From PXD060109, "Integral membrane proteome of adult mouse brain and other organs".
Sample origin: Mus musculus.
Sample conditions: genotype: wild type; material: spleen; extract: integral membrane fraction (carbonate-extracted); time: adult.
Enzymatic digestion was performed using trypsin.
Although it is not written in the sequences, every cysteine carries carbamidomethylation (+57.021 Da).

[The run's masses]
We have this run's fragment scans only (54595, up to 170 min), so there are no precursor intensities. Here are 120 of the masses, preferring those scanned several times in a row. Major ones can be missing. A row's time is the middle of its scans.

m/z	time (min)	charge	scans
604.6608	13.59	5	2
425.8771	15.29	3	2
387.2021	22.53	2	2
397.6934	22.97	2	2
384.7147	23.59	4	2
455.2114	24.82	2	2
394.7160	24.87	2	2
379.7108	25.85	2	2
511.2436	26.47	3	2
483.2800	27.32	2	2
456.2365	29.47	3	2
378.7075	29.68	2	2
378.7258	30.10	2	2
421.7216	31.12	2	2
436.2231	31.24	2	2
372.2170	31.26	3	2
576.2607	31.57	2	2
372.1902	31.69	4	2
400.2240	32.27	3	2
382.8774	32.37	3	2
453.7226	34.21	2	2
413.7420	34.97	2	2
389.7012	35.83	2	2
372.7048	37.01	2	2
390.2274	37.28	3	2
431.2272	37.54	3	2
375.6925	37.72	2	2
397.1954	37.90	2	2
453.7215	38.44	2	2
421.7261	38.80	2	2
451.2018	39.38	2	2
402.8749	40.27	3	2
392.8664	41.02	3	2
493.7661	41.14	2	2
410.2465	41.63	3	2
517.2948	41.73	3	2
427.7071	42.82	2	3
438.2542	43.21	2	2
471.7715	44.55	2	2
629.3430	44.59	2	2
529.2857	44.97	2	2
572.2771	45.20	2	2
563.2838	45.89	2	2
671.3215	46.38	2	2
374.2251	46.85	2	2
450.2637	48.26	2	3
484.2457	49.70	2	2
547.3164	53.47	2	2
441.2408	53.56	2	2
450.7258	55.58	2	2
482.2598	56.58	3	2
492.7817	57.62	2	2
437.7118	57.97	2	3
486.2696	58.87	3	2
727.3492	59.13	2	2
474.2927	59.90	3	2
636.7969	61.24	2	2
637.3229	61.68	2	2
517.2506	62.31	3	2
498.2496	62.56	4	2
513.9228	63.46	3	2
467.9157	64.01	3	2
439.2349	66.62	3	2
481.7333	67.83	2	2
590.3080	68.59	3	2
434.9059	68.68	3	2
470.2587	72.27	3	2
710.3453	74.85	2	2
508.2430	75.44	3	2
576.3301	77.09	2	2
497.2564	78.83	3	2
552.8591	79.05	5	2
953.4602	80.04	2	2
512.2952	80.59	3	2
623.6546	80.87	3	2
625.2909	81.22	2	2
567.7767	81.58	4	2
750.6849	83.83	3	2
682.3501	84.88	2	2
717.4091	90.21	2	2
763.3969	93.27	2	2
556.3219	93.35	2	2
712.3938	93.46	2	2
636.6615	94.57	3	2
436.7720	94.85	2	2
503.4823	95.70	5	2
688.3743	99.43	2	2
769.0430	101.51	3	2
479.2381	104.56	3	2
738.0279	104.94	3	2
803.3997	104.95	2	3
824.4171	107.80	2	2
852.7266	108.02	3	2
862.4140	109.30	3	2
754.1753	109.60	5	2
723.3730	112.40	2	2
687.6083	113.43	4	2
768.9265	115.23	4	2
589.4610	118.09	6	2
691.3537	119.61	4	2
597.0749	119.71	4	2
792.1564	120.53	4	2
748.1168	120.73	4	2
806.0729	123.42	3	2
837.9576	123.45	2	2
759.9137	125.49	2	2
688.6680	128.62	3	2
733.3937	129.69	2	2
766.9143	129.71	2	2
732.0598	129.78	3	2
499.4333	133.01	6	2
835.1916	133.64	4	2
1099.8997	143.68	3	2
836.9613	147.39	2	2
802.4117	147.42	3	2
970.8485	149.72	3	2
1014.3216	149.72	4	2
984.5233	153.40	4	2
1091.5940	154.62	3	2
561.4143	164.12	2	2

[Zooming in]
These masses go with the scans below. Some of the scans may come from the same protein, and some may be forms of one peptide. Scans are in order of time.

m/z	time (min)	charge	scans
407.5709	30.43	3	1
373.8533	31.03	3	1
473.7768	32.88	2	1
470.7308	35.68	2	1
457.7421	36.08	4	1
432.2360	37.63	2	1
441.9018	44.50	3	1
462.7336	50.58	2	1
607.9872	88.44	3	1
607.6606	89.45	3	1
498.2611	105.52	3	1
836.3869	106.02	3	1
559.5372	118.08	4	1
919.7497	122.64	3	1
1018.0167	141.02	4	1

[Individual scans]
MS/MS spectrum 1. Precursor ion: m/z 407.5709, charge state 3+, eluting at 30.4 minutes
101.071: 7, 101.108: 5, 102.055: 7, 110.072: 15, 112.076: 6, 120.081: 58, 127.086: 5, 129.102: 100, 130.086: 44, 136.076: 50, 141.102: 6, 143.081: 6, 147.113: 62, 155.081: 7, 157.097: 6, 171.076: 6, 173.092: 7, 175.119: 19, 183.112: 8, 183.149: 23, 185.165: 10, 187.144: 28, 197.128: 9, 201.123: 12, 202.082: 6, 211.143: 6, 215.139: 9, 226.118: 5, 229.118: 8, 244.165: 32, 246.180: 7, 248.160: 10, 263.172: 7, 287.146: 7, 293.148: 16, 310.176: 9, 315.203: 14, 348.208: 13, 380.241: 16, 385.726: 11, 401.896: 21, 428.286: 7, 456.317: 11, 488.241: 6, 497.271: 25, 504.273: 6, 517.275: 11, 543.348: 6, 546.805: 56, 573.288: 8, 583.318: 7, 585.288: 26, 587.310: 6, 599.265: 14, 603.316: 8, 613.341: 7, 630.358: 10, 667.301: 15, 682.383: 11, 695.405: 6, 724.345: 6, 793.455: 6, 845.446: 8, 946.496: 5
Match: KVLRPSEYTK (confidence 0.99)
Protein: Synaptotagmin-like protein 4 (Sytl4, Q9R0Q1)
Fragment annotation: a1 (101.108) | immonium E (102.055) | y1-H2O (129.102) | y1-NH3 (130.086) | immonium Y (136.076) | y1 (147.113) | b2-NH3 (211.143) | y2 (248.160) | precursor-NH3+++ (401.896) | y8++ (497.271) | y9++ (546.805) | y6 (724.345) | b7-NH3 (793.455)

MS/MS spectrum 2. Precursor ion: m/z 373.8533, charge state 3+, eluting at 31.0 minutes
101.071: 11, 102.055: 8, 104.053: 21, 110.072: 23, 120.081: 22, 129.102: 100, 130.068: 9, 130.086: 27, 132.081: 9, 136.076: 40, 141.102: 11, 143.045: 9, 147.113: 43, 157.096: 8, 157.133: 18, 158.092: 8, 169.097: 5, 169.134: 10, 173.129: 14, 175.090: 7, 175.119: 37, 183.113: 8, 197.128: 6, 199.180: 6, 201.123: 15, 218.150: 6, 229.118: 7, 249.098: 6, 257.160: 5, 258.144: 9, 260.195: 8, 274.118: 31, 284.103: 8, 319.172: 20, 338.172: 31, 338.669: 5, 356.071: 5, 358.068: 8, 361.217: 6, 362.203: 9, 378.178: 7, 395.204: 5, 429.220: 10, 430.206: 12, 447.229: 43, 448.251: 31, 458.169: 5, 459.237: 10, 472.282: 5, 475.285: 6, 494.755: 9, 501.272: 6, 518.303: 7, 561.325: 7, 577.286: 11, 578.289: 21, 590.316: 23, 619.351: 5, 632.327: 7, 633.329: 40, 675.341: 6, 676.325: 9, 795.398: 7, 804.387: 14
Match: MALQDREEK (confidence 0.99)
Protein: Phospholipid-transporting ATPase 11C (Atp11c, Q9QZW0)
Fragment annotation: immonium Q (101.071) | immonium E (102.055) | immonium M (104.053) | y1-H2O (129.102) | y2-NH3++ (130.068) | y1-NH3 (130.086) | y1 (147.113) | a2 (175.090) | y2-H2O (258.144) | y5++ (338.669) | y7++ (459.237) | y8++ (494.755) | y5 (676.325) | y6 (804.387)

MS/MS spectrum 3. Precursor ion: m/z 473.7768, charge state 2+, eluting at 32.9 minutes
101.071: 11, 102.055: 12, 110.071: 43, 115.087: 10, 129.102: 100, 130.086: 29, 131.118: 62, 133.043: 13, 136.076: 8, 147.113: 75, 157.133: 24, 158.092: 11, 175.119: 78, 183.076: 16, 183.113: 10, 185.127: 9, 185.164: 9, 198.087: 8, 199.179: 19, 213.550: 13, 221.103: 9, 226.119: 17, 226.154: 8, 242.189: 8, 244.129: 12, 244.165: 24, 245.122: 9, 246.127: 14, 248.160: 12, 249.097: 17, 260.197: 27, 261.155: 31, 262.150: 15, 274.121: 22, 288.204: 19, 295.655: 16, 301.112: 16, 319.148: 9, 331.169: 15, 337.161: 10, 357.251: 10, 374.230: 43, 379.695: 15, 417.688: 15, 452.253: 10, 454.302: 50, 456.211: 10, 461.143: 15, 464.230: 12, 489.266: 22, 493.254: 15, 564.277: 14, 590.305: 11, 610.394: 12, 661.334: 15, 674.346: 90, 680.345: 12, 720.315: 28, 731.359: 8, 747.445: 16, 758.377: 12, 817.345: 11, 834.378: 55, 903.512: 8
Match: AQHGVPPLK (confidence 0.99)
Protein: Golgi-associated plant pathogenesis-related protein 1 (Glipr2, Q9CYL5)
Fragment annotation: immonium Q (101.071) | immonium H (110.071) | y1-H2O (129.102) | y1-NH3 (130.086) | y1 (147.113) | b2-NH3 (183.076) | y2-H2O (242.189) | y2 (260.197) | b6++ (295.655) | b3-H2O (319.148) | b3 (337.161) | y3 (357.251) | y7++ (374.230) | y4 (454.302) | b5 (493.254) | b6 (590.305) | y6 (610.394) | y7 (747.445)

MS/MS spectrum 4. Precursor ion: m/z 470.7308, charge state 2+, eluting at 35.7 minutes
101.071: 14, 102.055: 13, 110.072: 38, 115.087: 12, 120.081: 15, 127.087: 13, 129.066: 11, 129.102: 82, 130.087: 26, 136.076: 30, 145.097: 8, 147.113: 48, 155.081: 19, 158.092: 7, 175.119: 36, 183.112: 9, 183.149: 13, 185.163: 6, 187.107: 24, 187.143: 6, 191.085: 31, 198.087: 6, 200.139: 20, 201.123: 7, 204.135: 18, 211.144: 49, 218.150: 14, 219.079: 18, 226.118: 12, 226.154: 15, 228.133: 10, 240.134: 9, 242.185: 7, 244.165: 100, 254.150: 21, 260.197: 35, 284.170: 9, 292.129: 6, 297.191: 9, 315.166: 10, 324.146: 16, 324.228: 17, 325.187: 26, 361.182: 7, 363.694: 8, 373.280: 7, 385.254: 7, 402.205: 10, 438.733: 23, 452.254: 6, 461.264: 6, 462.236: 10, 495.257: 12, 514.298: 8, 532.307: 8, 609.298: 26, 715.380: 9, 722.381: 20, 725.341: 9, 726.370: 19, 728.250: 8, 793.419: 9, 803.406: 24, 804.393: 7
Match: M[Oxidation]ALNYQGK (confidence 0.99)
Protein: Phospholipid-transporting ATPase 11C (Atp11c, Q9QZW0)
Fragment annotation: immonium Q (101.071) | y1-H2O (129.102) | y1-NH3 (130.087) | immonium Y (136.076) | y1 (147.113) | b2-CH4SO (155.081) | y2-NH3 (187.107) | a2 (191.085) | y2 (204.135) | b2 (219.079) | y3-NH3 (315.166) | precursor-CH4SO++ (438.733) | internal-ALNY (462.236) | y4 (495.257) | y5 (609.298) | y6 (722.381) | y7 (793.419)

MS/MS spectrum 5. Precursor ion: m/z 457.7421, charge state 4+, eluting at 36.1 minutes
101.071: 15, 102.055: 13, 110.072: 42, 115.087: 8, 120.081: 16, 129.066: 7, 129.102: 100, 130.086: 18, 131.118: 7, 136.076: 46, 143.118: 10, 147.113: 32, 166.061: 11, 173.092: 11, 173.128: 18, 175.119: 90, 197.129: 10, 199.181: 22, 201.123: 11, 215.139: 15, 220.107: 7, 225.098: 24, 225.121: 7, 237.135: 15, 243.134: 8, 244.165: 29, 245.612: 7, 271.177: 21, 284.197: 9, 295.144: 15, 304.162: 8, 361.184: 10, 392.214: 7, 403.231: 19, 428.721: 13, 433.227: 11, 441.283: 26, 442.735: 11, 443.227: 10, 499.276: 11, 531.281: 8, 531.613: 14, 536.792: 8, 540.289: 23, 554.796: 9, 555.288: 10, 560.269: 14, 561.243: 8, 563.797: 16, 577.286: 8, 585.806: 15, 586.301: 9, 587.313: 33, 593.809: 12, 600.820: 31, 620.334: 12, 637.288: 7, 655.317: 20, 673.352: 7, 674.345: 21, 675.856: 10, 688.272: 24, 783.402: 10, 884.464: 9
Match: VHSHQIELTKDHVER (confidence 0.99)
Protein: Phospholipid-transporting ATPase 11C (Atp11c, Q9QZW0)
Fragment annotation: immonium Q (101.071) | immonium E (102.055) | immonium H (110.072) | y1 (175.119) | b2 (237.135) | b5++ (295.144) | y2 (304.162) | y6++ (392.214) | y3 (403.231) | y7++ (442.735) | y8++ (499.276) | y13+++ (531.281) | y13+++ isotope (531.613) | y4 (540.289) | y9-H2O++ (554.796) | y9-NH3++ (555.288) | y9++ (563.797) | b10++ (587.313) | y10++ (620.334) | y5 (655.317) | y11-NH3++ (675.856) | y6 (783.402) | y7 (884.464)

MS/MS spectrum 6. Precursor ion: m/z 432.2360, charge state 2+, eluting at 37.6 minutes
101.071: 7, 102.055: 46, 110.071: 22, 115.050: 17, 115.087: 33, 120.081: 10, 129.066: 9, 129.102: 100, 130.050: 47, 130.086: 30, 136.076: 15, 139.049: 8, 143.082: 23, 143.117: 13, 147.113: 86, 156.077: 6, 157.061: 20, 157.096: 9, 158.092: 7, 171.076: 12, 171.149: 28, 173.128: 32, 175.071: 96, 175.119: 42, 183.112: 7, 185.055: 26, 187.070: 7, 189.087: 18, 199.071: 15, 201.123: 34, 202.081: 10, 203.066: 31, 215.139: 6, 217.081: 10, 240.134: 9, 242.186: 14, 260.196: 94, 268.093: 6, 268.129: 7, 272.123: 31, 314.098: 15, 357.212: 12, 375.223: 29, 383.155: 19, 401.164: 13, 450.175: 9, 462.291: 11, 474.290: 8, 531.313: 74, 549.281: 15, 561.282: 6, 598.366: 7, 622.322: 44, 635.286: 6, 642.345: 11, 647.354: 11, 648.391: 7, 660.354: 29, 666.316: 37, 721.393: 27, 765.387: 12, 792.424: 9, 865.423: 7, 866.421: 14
Match: AAVCTTLK (confidence 0.99)
Protein: Phospholipid-transporting ATPase 11C (Atp11c, Q9QZW0)
Fragment annotation: a2 (115.087) | y1-H2O (129.102) | y1-NH3 (130.086) | b2 (143.082) | y1 (147.113) | y2-H2O (242.186) | y2 (260.196) | y4 (462.291) | y5 (622.322) | y6 (721.393) | y7 (792.424)

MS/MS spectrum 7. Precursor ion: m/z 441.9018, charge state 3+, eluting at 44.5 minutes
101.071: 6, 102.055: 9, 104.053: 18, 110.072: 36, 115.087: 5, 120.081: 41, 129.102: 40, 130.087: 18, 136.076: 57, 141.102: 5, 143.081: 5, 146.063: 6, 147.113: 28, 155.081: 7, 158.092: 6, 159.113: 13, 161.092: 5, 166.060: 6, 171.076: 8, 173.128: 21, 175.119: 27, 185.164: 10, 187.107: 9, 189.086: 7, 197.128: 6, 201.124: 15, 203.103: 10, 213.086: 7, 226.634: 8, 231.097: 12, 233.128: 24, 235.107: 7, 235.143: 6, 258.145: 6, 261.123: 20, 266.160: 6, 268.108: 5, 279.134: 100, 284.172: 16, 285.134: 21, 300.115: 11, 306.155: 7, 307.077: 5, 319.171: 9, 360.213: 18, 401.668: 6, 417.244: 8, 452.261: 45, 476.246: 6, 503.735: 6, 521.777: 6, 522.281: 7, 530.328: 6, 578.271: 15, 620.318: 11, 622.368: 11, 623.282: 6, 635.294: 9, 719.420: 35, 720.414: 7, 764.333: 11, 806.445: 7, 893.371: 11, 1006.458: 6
Match: ISTESSPGLPAHK (confidence 0.99)
Protein: Synaptotagmin-like protein 4 (Sytl4, Q9R0Q1)
Fragment annotation: immonium E (102.055) | immonium H (110.072) | y1-H2O (129.102) | y1-NH3 (130.087) | y1 (147.113) | a2 (173.128) | b2 (201.124) | y4++ (226.634) | y2-H2O (266.160) | y2 (284.172) | internal-PAH (306.155) | y7++ (360.213) | y4 (452.261) | y6 (622.368) | y7 (719.420) | y8 (806.445)

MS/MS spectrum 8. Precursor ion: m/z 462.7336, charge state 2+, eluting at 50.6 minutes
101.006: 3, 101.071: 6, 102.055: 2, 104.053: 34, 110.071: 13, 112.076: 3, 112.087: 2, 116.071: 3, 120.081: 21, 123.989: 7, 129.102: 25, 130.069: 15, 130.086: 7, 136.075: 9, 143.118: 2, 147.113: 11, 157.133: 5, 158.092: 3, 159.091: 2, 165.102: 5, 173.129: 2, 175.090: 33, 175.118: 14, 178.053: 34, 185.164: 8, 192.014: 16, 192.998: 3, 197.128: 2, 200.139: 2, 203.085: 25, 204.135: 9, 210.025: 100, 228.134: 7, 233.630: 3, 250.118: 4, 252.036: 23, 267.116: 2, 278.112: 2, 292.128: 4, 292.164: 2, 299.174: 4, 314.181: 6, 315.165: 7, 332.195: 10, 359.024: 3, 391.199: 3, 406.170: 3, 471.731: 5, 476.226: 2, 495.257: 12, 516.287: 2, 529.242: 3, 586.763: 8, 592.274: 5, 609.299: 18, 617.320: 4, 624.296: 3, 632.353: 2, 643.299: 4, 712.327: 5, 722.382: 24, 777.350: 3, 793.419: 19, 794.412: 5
Against scan 4, this peptide measures about 15.99 Da lighter. Recurring here: scan 4's y1, y2, y4, y5, y6 and y7. Shifted by that mass: that scan's b2 to 203.085.
Match: MALNYQGK (confidence 0.99)
Protein: Phospholipid-transporting ATPase 11C (Atp11c, Q9QZW0)
Fragment annotation: immonium Q (101.071) | immonium M (104.053) | y1-H2O (129.102) | y1-NH3 (130.086) | immonium Y (136.075) | y1 (147.113) | a2 (175.090) | b2 (203.085) | y2 (204.135) | internal-ALN (299.174) | y3-H2O (314.181) | y3-NH3 (315.165) | y3 (332.195) | internal-LNY (391.199) | internal-NYQ (406.170) | y4 (495.257) | y5-NH3 (592.274) | y5 (609.299) | y6 (722.382) | y7 (793.419)

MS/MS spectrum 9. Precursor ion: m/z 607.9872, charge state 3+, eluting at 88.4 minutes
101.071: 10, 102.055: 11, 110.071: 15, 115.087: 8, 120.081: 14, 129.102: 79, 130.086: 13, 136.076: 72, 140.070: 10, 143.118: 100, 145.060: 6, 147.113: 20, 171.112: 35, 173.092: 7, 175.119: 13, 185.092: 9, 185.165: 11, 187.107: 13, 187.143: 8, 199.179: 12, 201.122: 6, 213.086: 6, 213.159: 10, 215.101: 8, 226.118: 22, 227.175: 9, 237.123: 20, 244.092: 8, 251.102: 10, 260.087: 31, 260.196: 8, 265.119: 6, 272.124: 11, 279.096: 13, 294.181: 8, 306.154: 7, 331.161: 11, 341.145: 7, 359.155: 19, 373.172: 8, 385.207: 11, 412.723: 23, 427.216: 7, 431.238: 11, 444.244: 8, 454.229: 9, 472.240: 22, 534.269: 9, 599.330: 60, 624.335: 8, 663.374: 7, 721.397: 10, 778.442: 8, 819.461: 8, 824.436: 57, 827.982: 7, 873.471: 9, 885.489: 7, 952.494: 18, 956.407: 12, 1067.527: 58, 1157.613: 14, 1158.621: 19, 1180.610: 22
Match: GLSGDVLIN[Deamidated]GAPQPAHFK (confidence 0.99)
Protein: Broad substrate specificity ATP-binding cassette transporter ABCG2 (Abcg2, Q7TMS5)
Fragment annotation: immonium Q (101.071) | immonium H (110.071) | immonium F (120.081) | y1-H2O (129.102) | y1-NH3 (130.086) | a2 (143.118) | internal-SG (145.060) | y1 (147.113) | b2 (171.112) | internal-VL-CO (185.165) | internal-DV-CO (187.107) | internal-LI-CO (199.179) | internal-LS (201.122) | internal-VL (213.159) | internal-DV (215.101) | internal-PQ (226.118) | internal-LI (227.175) | internal-N[Deamidated]GA (244.092) | internal-SGD (260.087) | internal-GDV (272.124) | y2 (294.181) | internal-PAH (306.154) | internal-N[Deamidated]GAP (341.145) | internal-SGDV (359.155) | internal-LSGD (373.172) | internal-GDVL (385.207) | y7++ (412.723) | y3 (431.238) | y10++ (534.269) | y5 (599.330) | b7-H2O (624.335) | y7 (824.436) | y9 (952.494) | y10 (1067.527) | y11 (1180.610)

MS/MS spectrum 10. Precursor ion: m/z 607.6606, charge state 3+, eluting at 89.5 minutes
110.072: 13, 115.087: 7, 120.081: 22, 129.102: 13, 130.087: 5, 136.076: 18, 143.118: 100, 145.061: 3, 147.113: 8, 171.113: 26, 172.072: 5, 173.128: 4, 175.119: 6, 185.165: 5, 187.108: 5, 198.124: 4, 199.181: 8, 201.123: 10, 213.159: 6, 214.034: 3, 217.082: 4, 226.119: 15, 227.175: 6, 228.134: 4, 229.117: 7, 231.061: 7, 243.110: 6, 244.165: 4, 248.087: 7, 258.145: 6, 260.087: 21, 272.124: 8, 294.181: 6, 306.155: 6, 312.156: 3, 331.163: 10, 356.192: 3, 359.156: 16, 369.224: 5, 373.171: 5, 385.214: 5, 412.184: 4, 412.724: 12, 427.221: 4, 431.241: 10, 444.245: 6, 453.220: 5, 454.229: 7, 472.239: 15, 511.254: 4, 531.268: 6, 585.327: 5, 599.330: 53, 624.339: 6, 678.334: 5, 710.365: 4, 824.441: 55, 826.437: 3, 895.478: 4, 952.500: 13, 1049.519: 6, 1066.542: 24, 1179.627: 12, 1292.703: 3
Relative to scan 9, the neutral mass is about 0.98 Da lighter. Shared peaks include that scan's b2, y1, y2, y3, y5, y7, y7++ and y9. Moved by the same mass: scan 9's y10 to 1066.542, y11 to 1179.627.
Match: GLSGDVLINGAPQPAHFK (confidence 0.99)
Protein: Broad substrate specificity ATP-binding cassette transporter ABCG2 (Abcg2, Q7TMS5)
Fragment annotation: immonium H (110.072) | immonium F (120.081) | y1-H2O (129.102) | y1-NH3 (130.087) | a2 (143.118) | internal-SG (145.061) | y1 (147.113) | b2 (171.113) | internal-NG (172.072) | internal-LS-CO (173.128) | internal-VL-CO (185.165) | internal-PQ-CO (198.124) | internal-LI-CO (199.181) | internal-LS (201.123) | internal-VL (213.159) | internal-PQ (226.119) | internal-LI (227.175) | internal-IN (228.134) | internal-NGA (243.110) | b3 (258.145) | internal-SGD (260.087) | internal-GDV (272.124) | y2 (294.181) | internal-PAH (306.155) | internal-INGA (356.192) | internal-SGDV (359.156) | internal-LSGD (373.171) | b5-H2O (412.184) | y7++ (412.724) | y3 (431.241) | b6-H2O (511.254) | internal-PQPAH (531.268) | y5 (599.330) | b7-H2O (624.339) | internal-PQPAHF (678.334) | y6-NH3 (710.365) | y7 (824.441) | y8 (895.478) | y9 (952.500) | y10-NH3 (1049.519) | y10 (1066.542) | y11 (1179.627) | y12 (1292.703)

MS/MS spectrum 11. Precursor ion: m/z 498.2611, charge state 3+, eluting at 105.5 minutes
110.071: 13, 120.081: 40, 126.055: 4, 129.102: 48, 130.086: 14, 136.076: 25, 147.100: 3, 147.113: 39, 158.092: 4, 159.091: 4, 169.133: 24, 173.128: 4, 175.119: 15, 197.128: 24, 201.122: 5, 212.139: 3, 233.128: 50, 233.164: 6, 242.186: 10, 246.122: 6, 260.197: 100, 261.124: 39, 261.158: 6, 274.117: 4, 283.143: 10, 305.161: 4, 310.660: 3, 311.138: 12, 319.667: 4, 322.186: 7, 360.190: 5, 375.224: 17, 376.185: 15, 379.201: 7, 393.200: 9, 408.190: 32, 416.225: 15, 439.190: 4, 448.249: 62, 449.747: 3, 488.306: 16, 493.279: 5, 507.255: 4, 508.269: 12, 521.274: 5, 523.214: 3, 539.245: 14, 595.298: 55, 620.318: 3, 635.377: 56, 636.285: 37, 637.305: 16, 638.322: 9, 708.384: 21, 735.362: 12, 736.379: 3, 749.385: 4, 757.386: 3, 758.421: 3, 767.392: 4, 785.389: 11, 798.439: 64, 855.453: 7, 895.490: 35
Match: KAHETAFLSWFR (confidence 0.99)
Protein: Transmembrane protein 160 (Tmem160, Q9D938)
Fragment annotation: immonium H (110.071) | immonium F (120.081) | y1-NH3 (158.092) | immonium W (159.091) | y1 (175.119) | y3-NH3++ (246.122) | y2-NH3 (305.161) | b6-H2O++ (310.660) | b6++ (319.667) | y2 (322.186) | b7++ (393.200) | b8++ (449.747) | y3 (508.269) | y4 (595.298) | b6-H2O (620.318) | b6 (638.322) | y5 (708.384) | b7-H2O (767.392) | b7 (785.389) | y6 (855.453)
Probably co-isolated: VPYFIDLK (2+, m/z 497.78): y1 (147.113) | b2 (197.128) | y2 (260.197) | b3 (360.190) | y3 (375.224) | y4 (488.306) | y5 (635.377) | y6 (798.439) | y7 (895.490)

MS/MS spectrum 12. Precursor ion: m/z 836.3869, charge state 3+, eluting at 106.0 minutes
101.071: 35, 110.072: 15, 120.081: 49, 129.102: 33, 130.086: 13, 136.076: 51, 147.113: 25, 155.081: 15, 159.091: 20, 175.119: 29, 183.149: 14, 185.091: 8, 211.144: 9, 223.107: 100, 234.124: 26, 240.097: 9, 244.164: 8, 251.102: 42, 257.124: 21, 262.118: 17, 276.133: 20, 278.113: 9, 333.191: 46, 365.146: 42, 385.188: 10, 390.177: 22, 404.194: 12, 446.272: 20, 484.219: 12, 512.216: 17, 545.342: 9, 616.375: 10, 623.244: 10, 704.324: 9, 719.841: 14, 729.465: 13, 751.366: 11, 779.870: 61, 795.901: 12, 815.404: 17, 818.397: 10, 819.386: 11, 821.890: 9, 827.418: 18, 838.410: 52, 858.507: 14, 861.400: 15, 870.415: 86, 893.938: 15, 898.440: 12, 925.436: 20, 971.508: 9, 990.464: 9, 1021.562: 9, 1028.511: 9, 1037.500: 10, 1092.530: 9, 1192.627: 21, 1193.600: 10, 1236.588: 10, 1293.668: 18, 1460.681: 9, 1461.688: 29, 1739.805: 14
Match: SYNFQQPGFTSGTGHFTAM[Oxidation]VWK (confidence 0.99)
Protein: Golgi-associated plant pathogenesis-related protein 1 (Glipr2, Q9CYL5)
Fragment annotation: immonium Q (101.071) | immonium H (110.072) | immonium F (120.081) | y1-H2O (129.102) | y1-NH3 (130.086) | immonium Y (136.076) | y1 (147.113) | internal-PG (155.081) | immonium W (159.091) | a2 (223.107) | internal-NF-CO (234.124) | b2 (251.102) | internal-QQ (257.124) | internal-NF (262.118) | internal-FQ (276.133) | internal-YN (278.113) | y2 (333.191) | b3 (365.146) | internal-NFQ (390.177) | internal-FQQ (404.194) | a4 (484.219) | b4 (512.216) | b5-NH3 (623.244) | y13++ (719.841) | y15++ (821.890) | y16-CH4SO++ (838.410) | y16-H2O++ (861.400) | y16++ (870.415) | y7 (898.440) | y17-H2O++ (925.436) | y8-CH4SO (971.508) | y9 (1092.530) | y16 (1739.805)

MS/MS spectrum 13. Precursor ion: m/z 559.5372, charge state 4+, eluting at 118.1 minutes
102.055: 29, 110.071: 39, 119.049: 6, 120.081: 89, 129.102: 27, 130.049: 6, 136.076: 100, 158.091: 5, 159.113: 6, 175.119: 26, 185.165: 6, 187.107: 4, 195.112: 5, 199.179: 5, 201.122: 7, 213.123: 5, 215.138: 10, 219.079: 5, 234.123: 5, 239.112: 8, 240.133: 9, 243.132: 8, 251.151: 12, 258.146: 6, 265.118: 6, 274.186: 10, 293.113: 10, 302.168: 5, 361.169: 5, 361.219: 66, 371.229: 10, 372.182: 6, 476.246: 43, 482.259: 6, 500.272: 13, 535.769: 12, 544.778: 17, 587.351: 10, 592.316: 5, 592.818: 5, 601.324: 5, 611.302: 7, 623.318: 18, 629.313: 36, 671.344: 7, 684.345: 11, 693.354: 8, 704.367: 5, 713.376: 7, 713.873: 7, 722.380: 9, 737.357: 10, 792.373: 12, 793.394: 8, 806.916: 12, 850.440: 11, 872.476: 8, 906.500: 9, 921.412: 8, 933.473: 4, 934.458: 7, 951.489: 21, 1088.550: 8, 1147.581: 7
Match: KEIEEYELLHTLNFDSVR (confidence 0.99)
Protein: Phospholipid-transporting ATPase 11C (Atp11c, Q9QZW0)
Fragment annotation: immonium E (102.055) | immonium H (110.071) | immonium F (120.081) | immonium Y (136.076) | y1-NH3 (158.091) | internal-SV-CO (159.113) | y1 (175.119) | internal-SV (187.107) | internal-TL (215.138) | internal-HT (239.112) | b2-H2O (240.133) | internal-EI (243.132) | internal-LH (251.151) | b2 (258.146) | internal-EY-CO (265.118) | y2 (274.186) | internal-EY (293.113) | y3 (361.219) | b3 (371.229) | y4 (476.246) | b4-H2O (482.259) | b4 (500.272) | y9-H2O++ (535.769) | y9++ (544.778) | y10-H2O++ (592.316) | y10-H2O++ isotope (592.818) | y10++ (601.324) | b5-H2O (611.302) | y5 (623.318) | b5 (629.313) | b11-H2O++ (684.345) | b11++ (693.354) | y12-H2O++ (713.376) | y12-NH3++ (713.873) | y12++ (722.380) | y6 (737.357) | b6 (792.373) | b13++ (806.916) | y7 (850.440) | b7 (921.412) | y8-H2O (933.473) | y8-NH3 (934.458) | y8 (951.489) | y9 (1088.550) | b9 (1147.581)

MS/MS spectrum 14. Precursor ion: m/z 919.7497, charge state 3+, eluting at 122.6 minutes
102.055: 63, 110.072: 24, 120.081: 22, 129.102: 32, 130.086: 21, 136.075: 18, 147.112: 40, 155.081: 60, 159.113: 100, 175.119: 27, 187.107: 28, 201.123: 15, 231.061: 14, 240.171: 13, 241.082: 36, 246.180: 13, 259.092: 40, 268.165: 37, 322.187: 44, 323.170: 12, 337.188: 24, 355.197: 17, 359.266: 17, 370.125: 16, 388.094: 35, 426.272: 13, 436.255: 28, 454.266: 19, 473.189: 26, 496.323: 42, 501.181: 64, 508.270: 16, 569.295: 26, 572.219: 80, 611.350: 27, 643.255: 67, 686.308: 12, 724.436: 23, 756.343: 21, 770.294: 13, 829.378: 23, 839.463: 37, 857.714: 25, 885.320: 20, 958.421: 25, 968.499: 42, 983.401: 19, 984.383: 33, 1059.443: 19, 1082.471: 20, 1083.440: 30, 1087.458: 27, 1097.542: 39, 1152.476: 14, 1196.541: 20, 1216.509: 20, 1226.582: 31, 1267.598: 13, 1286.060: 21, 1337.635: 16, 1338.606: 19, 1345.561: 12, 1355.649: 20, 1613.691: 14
Match: SVPGLSVDMEEEEEEEEDIDHLVK (confidence 0.99)
Protein: Synaptotagmin-like protein 4 (Sytl4, Q9R0Q1)
Fragment annotation: immonium E (102.055) | immonium H (110.072) | y1-H2O (129.102) | y1-NH3 (130.086) | y1 (147.112) | a2 (159.113) | b2 (187.107) | y2 (246.180) | internal-PGL (268.165) | b4-H2O (323.170) | internal-PGLS (355.197) | y3 (359.266) | a5 (426.272) | b5-H2O (436.255) | b5 (454.266) | internal-EDID (473.189) | y4 (496.323) | internal-PGLSVD (569.295) | y5 (611.350) | y6 (724.436) | y7 (839.463) | y22+++ (857.714) | y8 (968.499) | y17++ (1059.443) | y9 (1097.542) | y19++ (1152.476) | y10 (1226.582) | y22++ (1286.060) | y11-H2O (1337.635) | y11-NH3 (1338.606) | y11 (1355.649) | y13 (1613.691)

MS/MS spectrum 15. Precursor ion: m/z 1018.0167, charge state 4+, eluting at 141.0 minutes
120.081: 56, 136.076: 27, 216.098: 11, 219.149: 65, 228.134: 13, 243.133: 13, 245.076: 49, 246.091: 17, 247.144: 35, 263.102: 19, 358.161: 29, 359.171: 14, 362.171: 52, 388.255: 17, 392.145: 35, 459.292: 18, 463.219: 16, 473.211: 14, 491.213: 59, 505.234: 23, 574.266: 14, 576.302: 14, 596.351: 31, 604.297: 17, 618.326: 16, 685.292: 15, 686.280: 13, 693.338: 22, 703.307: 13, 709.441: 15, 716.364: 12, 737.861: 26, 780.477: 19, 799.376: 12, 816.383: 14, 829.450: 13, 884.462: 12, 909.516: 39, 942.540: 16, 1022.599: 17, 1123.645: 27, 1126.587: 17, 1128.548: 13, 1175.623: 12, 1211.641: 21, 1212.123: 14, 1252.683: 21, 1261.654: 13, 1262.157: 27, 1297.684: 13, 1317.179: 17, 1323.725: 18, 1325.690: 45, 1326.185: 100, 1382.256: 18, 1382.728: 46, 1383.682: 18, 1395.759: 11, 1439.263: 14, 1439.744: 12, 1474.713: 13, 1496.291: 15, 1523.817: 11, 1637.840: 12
Match: VFDEIETNMNLIGATAVEDKLQDQAAETIEALHAAGLK (confidence 0.99)
Protein: Phospholipid-transporting ATPase 11C (Atp11c, Q9QZW0)
Fragment annotation: immonium F (120.081) | internal-TN (216.098) | a2 (219.149) | internal-NL (228.134) | internal-EI (243.133) | internal-DE (245.076) | internal-NM (246.091) | b2 (247.144) | internal-FD (263.102) | internal-DEI (358.161) | b3 (362.171) | y4 (388.255) | internal-FDE (392.145) | y5 (459.292) | a4 (463.219) | b4 (491.213) | a5 (576.302) | y6 (596.351) | b5 (604.297) | y7 (709.441) | y8 (780.477) | b7-H2O (816.383) | y9 (909.516) | y10 (1022.599) | y11 (1123.645) | y22++ (1175.623) | y12 (1252.683) | y24++ (1261.654) | y24++ isotope (1262.157) | y26-NH3++ (1317.179) | y13 (1323.725) | y26++ (1325.690) | y26++ isotope (1326.185) | y16 (1637.840)

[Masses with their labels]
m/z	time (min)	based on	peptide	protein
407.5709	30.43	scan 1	KVLRPSEYTK	Sytl4
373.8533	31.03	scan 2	MALQDREEK	Atp11c
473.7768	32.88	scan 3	AQHGVPPLK	Glipr2
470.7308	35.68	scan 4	M[Oxidation]ALNYQGK	Atp11c
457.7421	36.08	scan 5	VHSHQIELTKDHVER	Atp11c
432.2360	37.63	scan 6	AAVCTTLK	Atp11c
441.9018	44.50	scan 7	ISTESSPGLPAHK	Sytl4
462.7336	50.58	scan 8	MALNYQGK	Atp11c
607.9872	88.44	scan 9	GLSGDVLIN[Deamidated]GAPQPAHFK	Abcg2
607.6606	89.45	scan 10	GLSGDVLINGAPQPAHFK	Abcg2
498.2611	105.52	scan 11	KAHETAFLSWFR	Tmem160
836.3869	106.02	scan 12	SYNFQQPGFTSGTGHFTAM[Oxidation]VWK	Glipr2
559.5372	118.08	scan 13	KEIEEYELLHTLNFDSVR	Atp11c
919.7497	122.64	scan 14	SVPGLSVDMEEEEEEEEDIDHLVK	Sytl4
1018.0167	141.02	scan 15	VFDEIETNMNLIGATAVEDKLQDQAAETIEALHAAGLK	Atp11c

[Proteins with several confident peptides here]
- Scans 1, 7 and 14: 3 peptides of Synaptotagmin-like protein 4 (Sytl4, Q9R0Q1). These scans cover residues 265-274, 297-320 and 486-498 of its 673 residues.
- Scans 2, 4, 5, 6, 8, 13 and 15: 6 peptides of Phospholipid-transporting ATPase 11C (Atp11c, Q9QZW0). These scans cover residues 270-277, 303-310, 527-544, 573-587, 620-628 and 632-669 of its 1129 residues.
- Scans 3 and 12: 2 peptides of Golgi-associated plant pathogenesis-related protein 1 (Glipr2, Q9CYL5). These scans cover residues 22-30 and 89-110 of its 154 residues.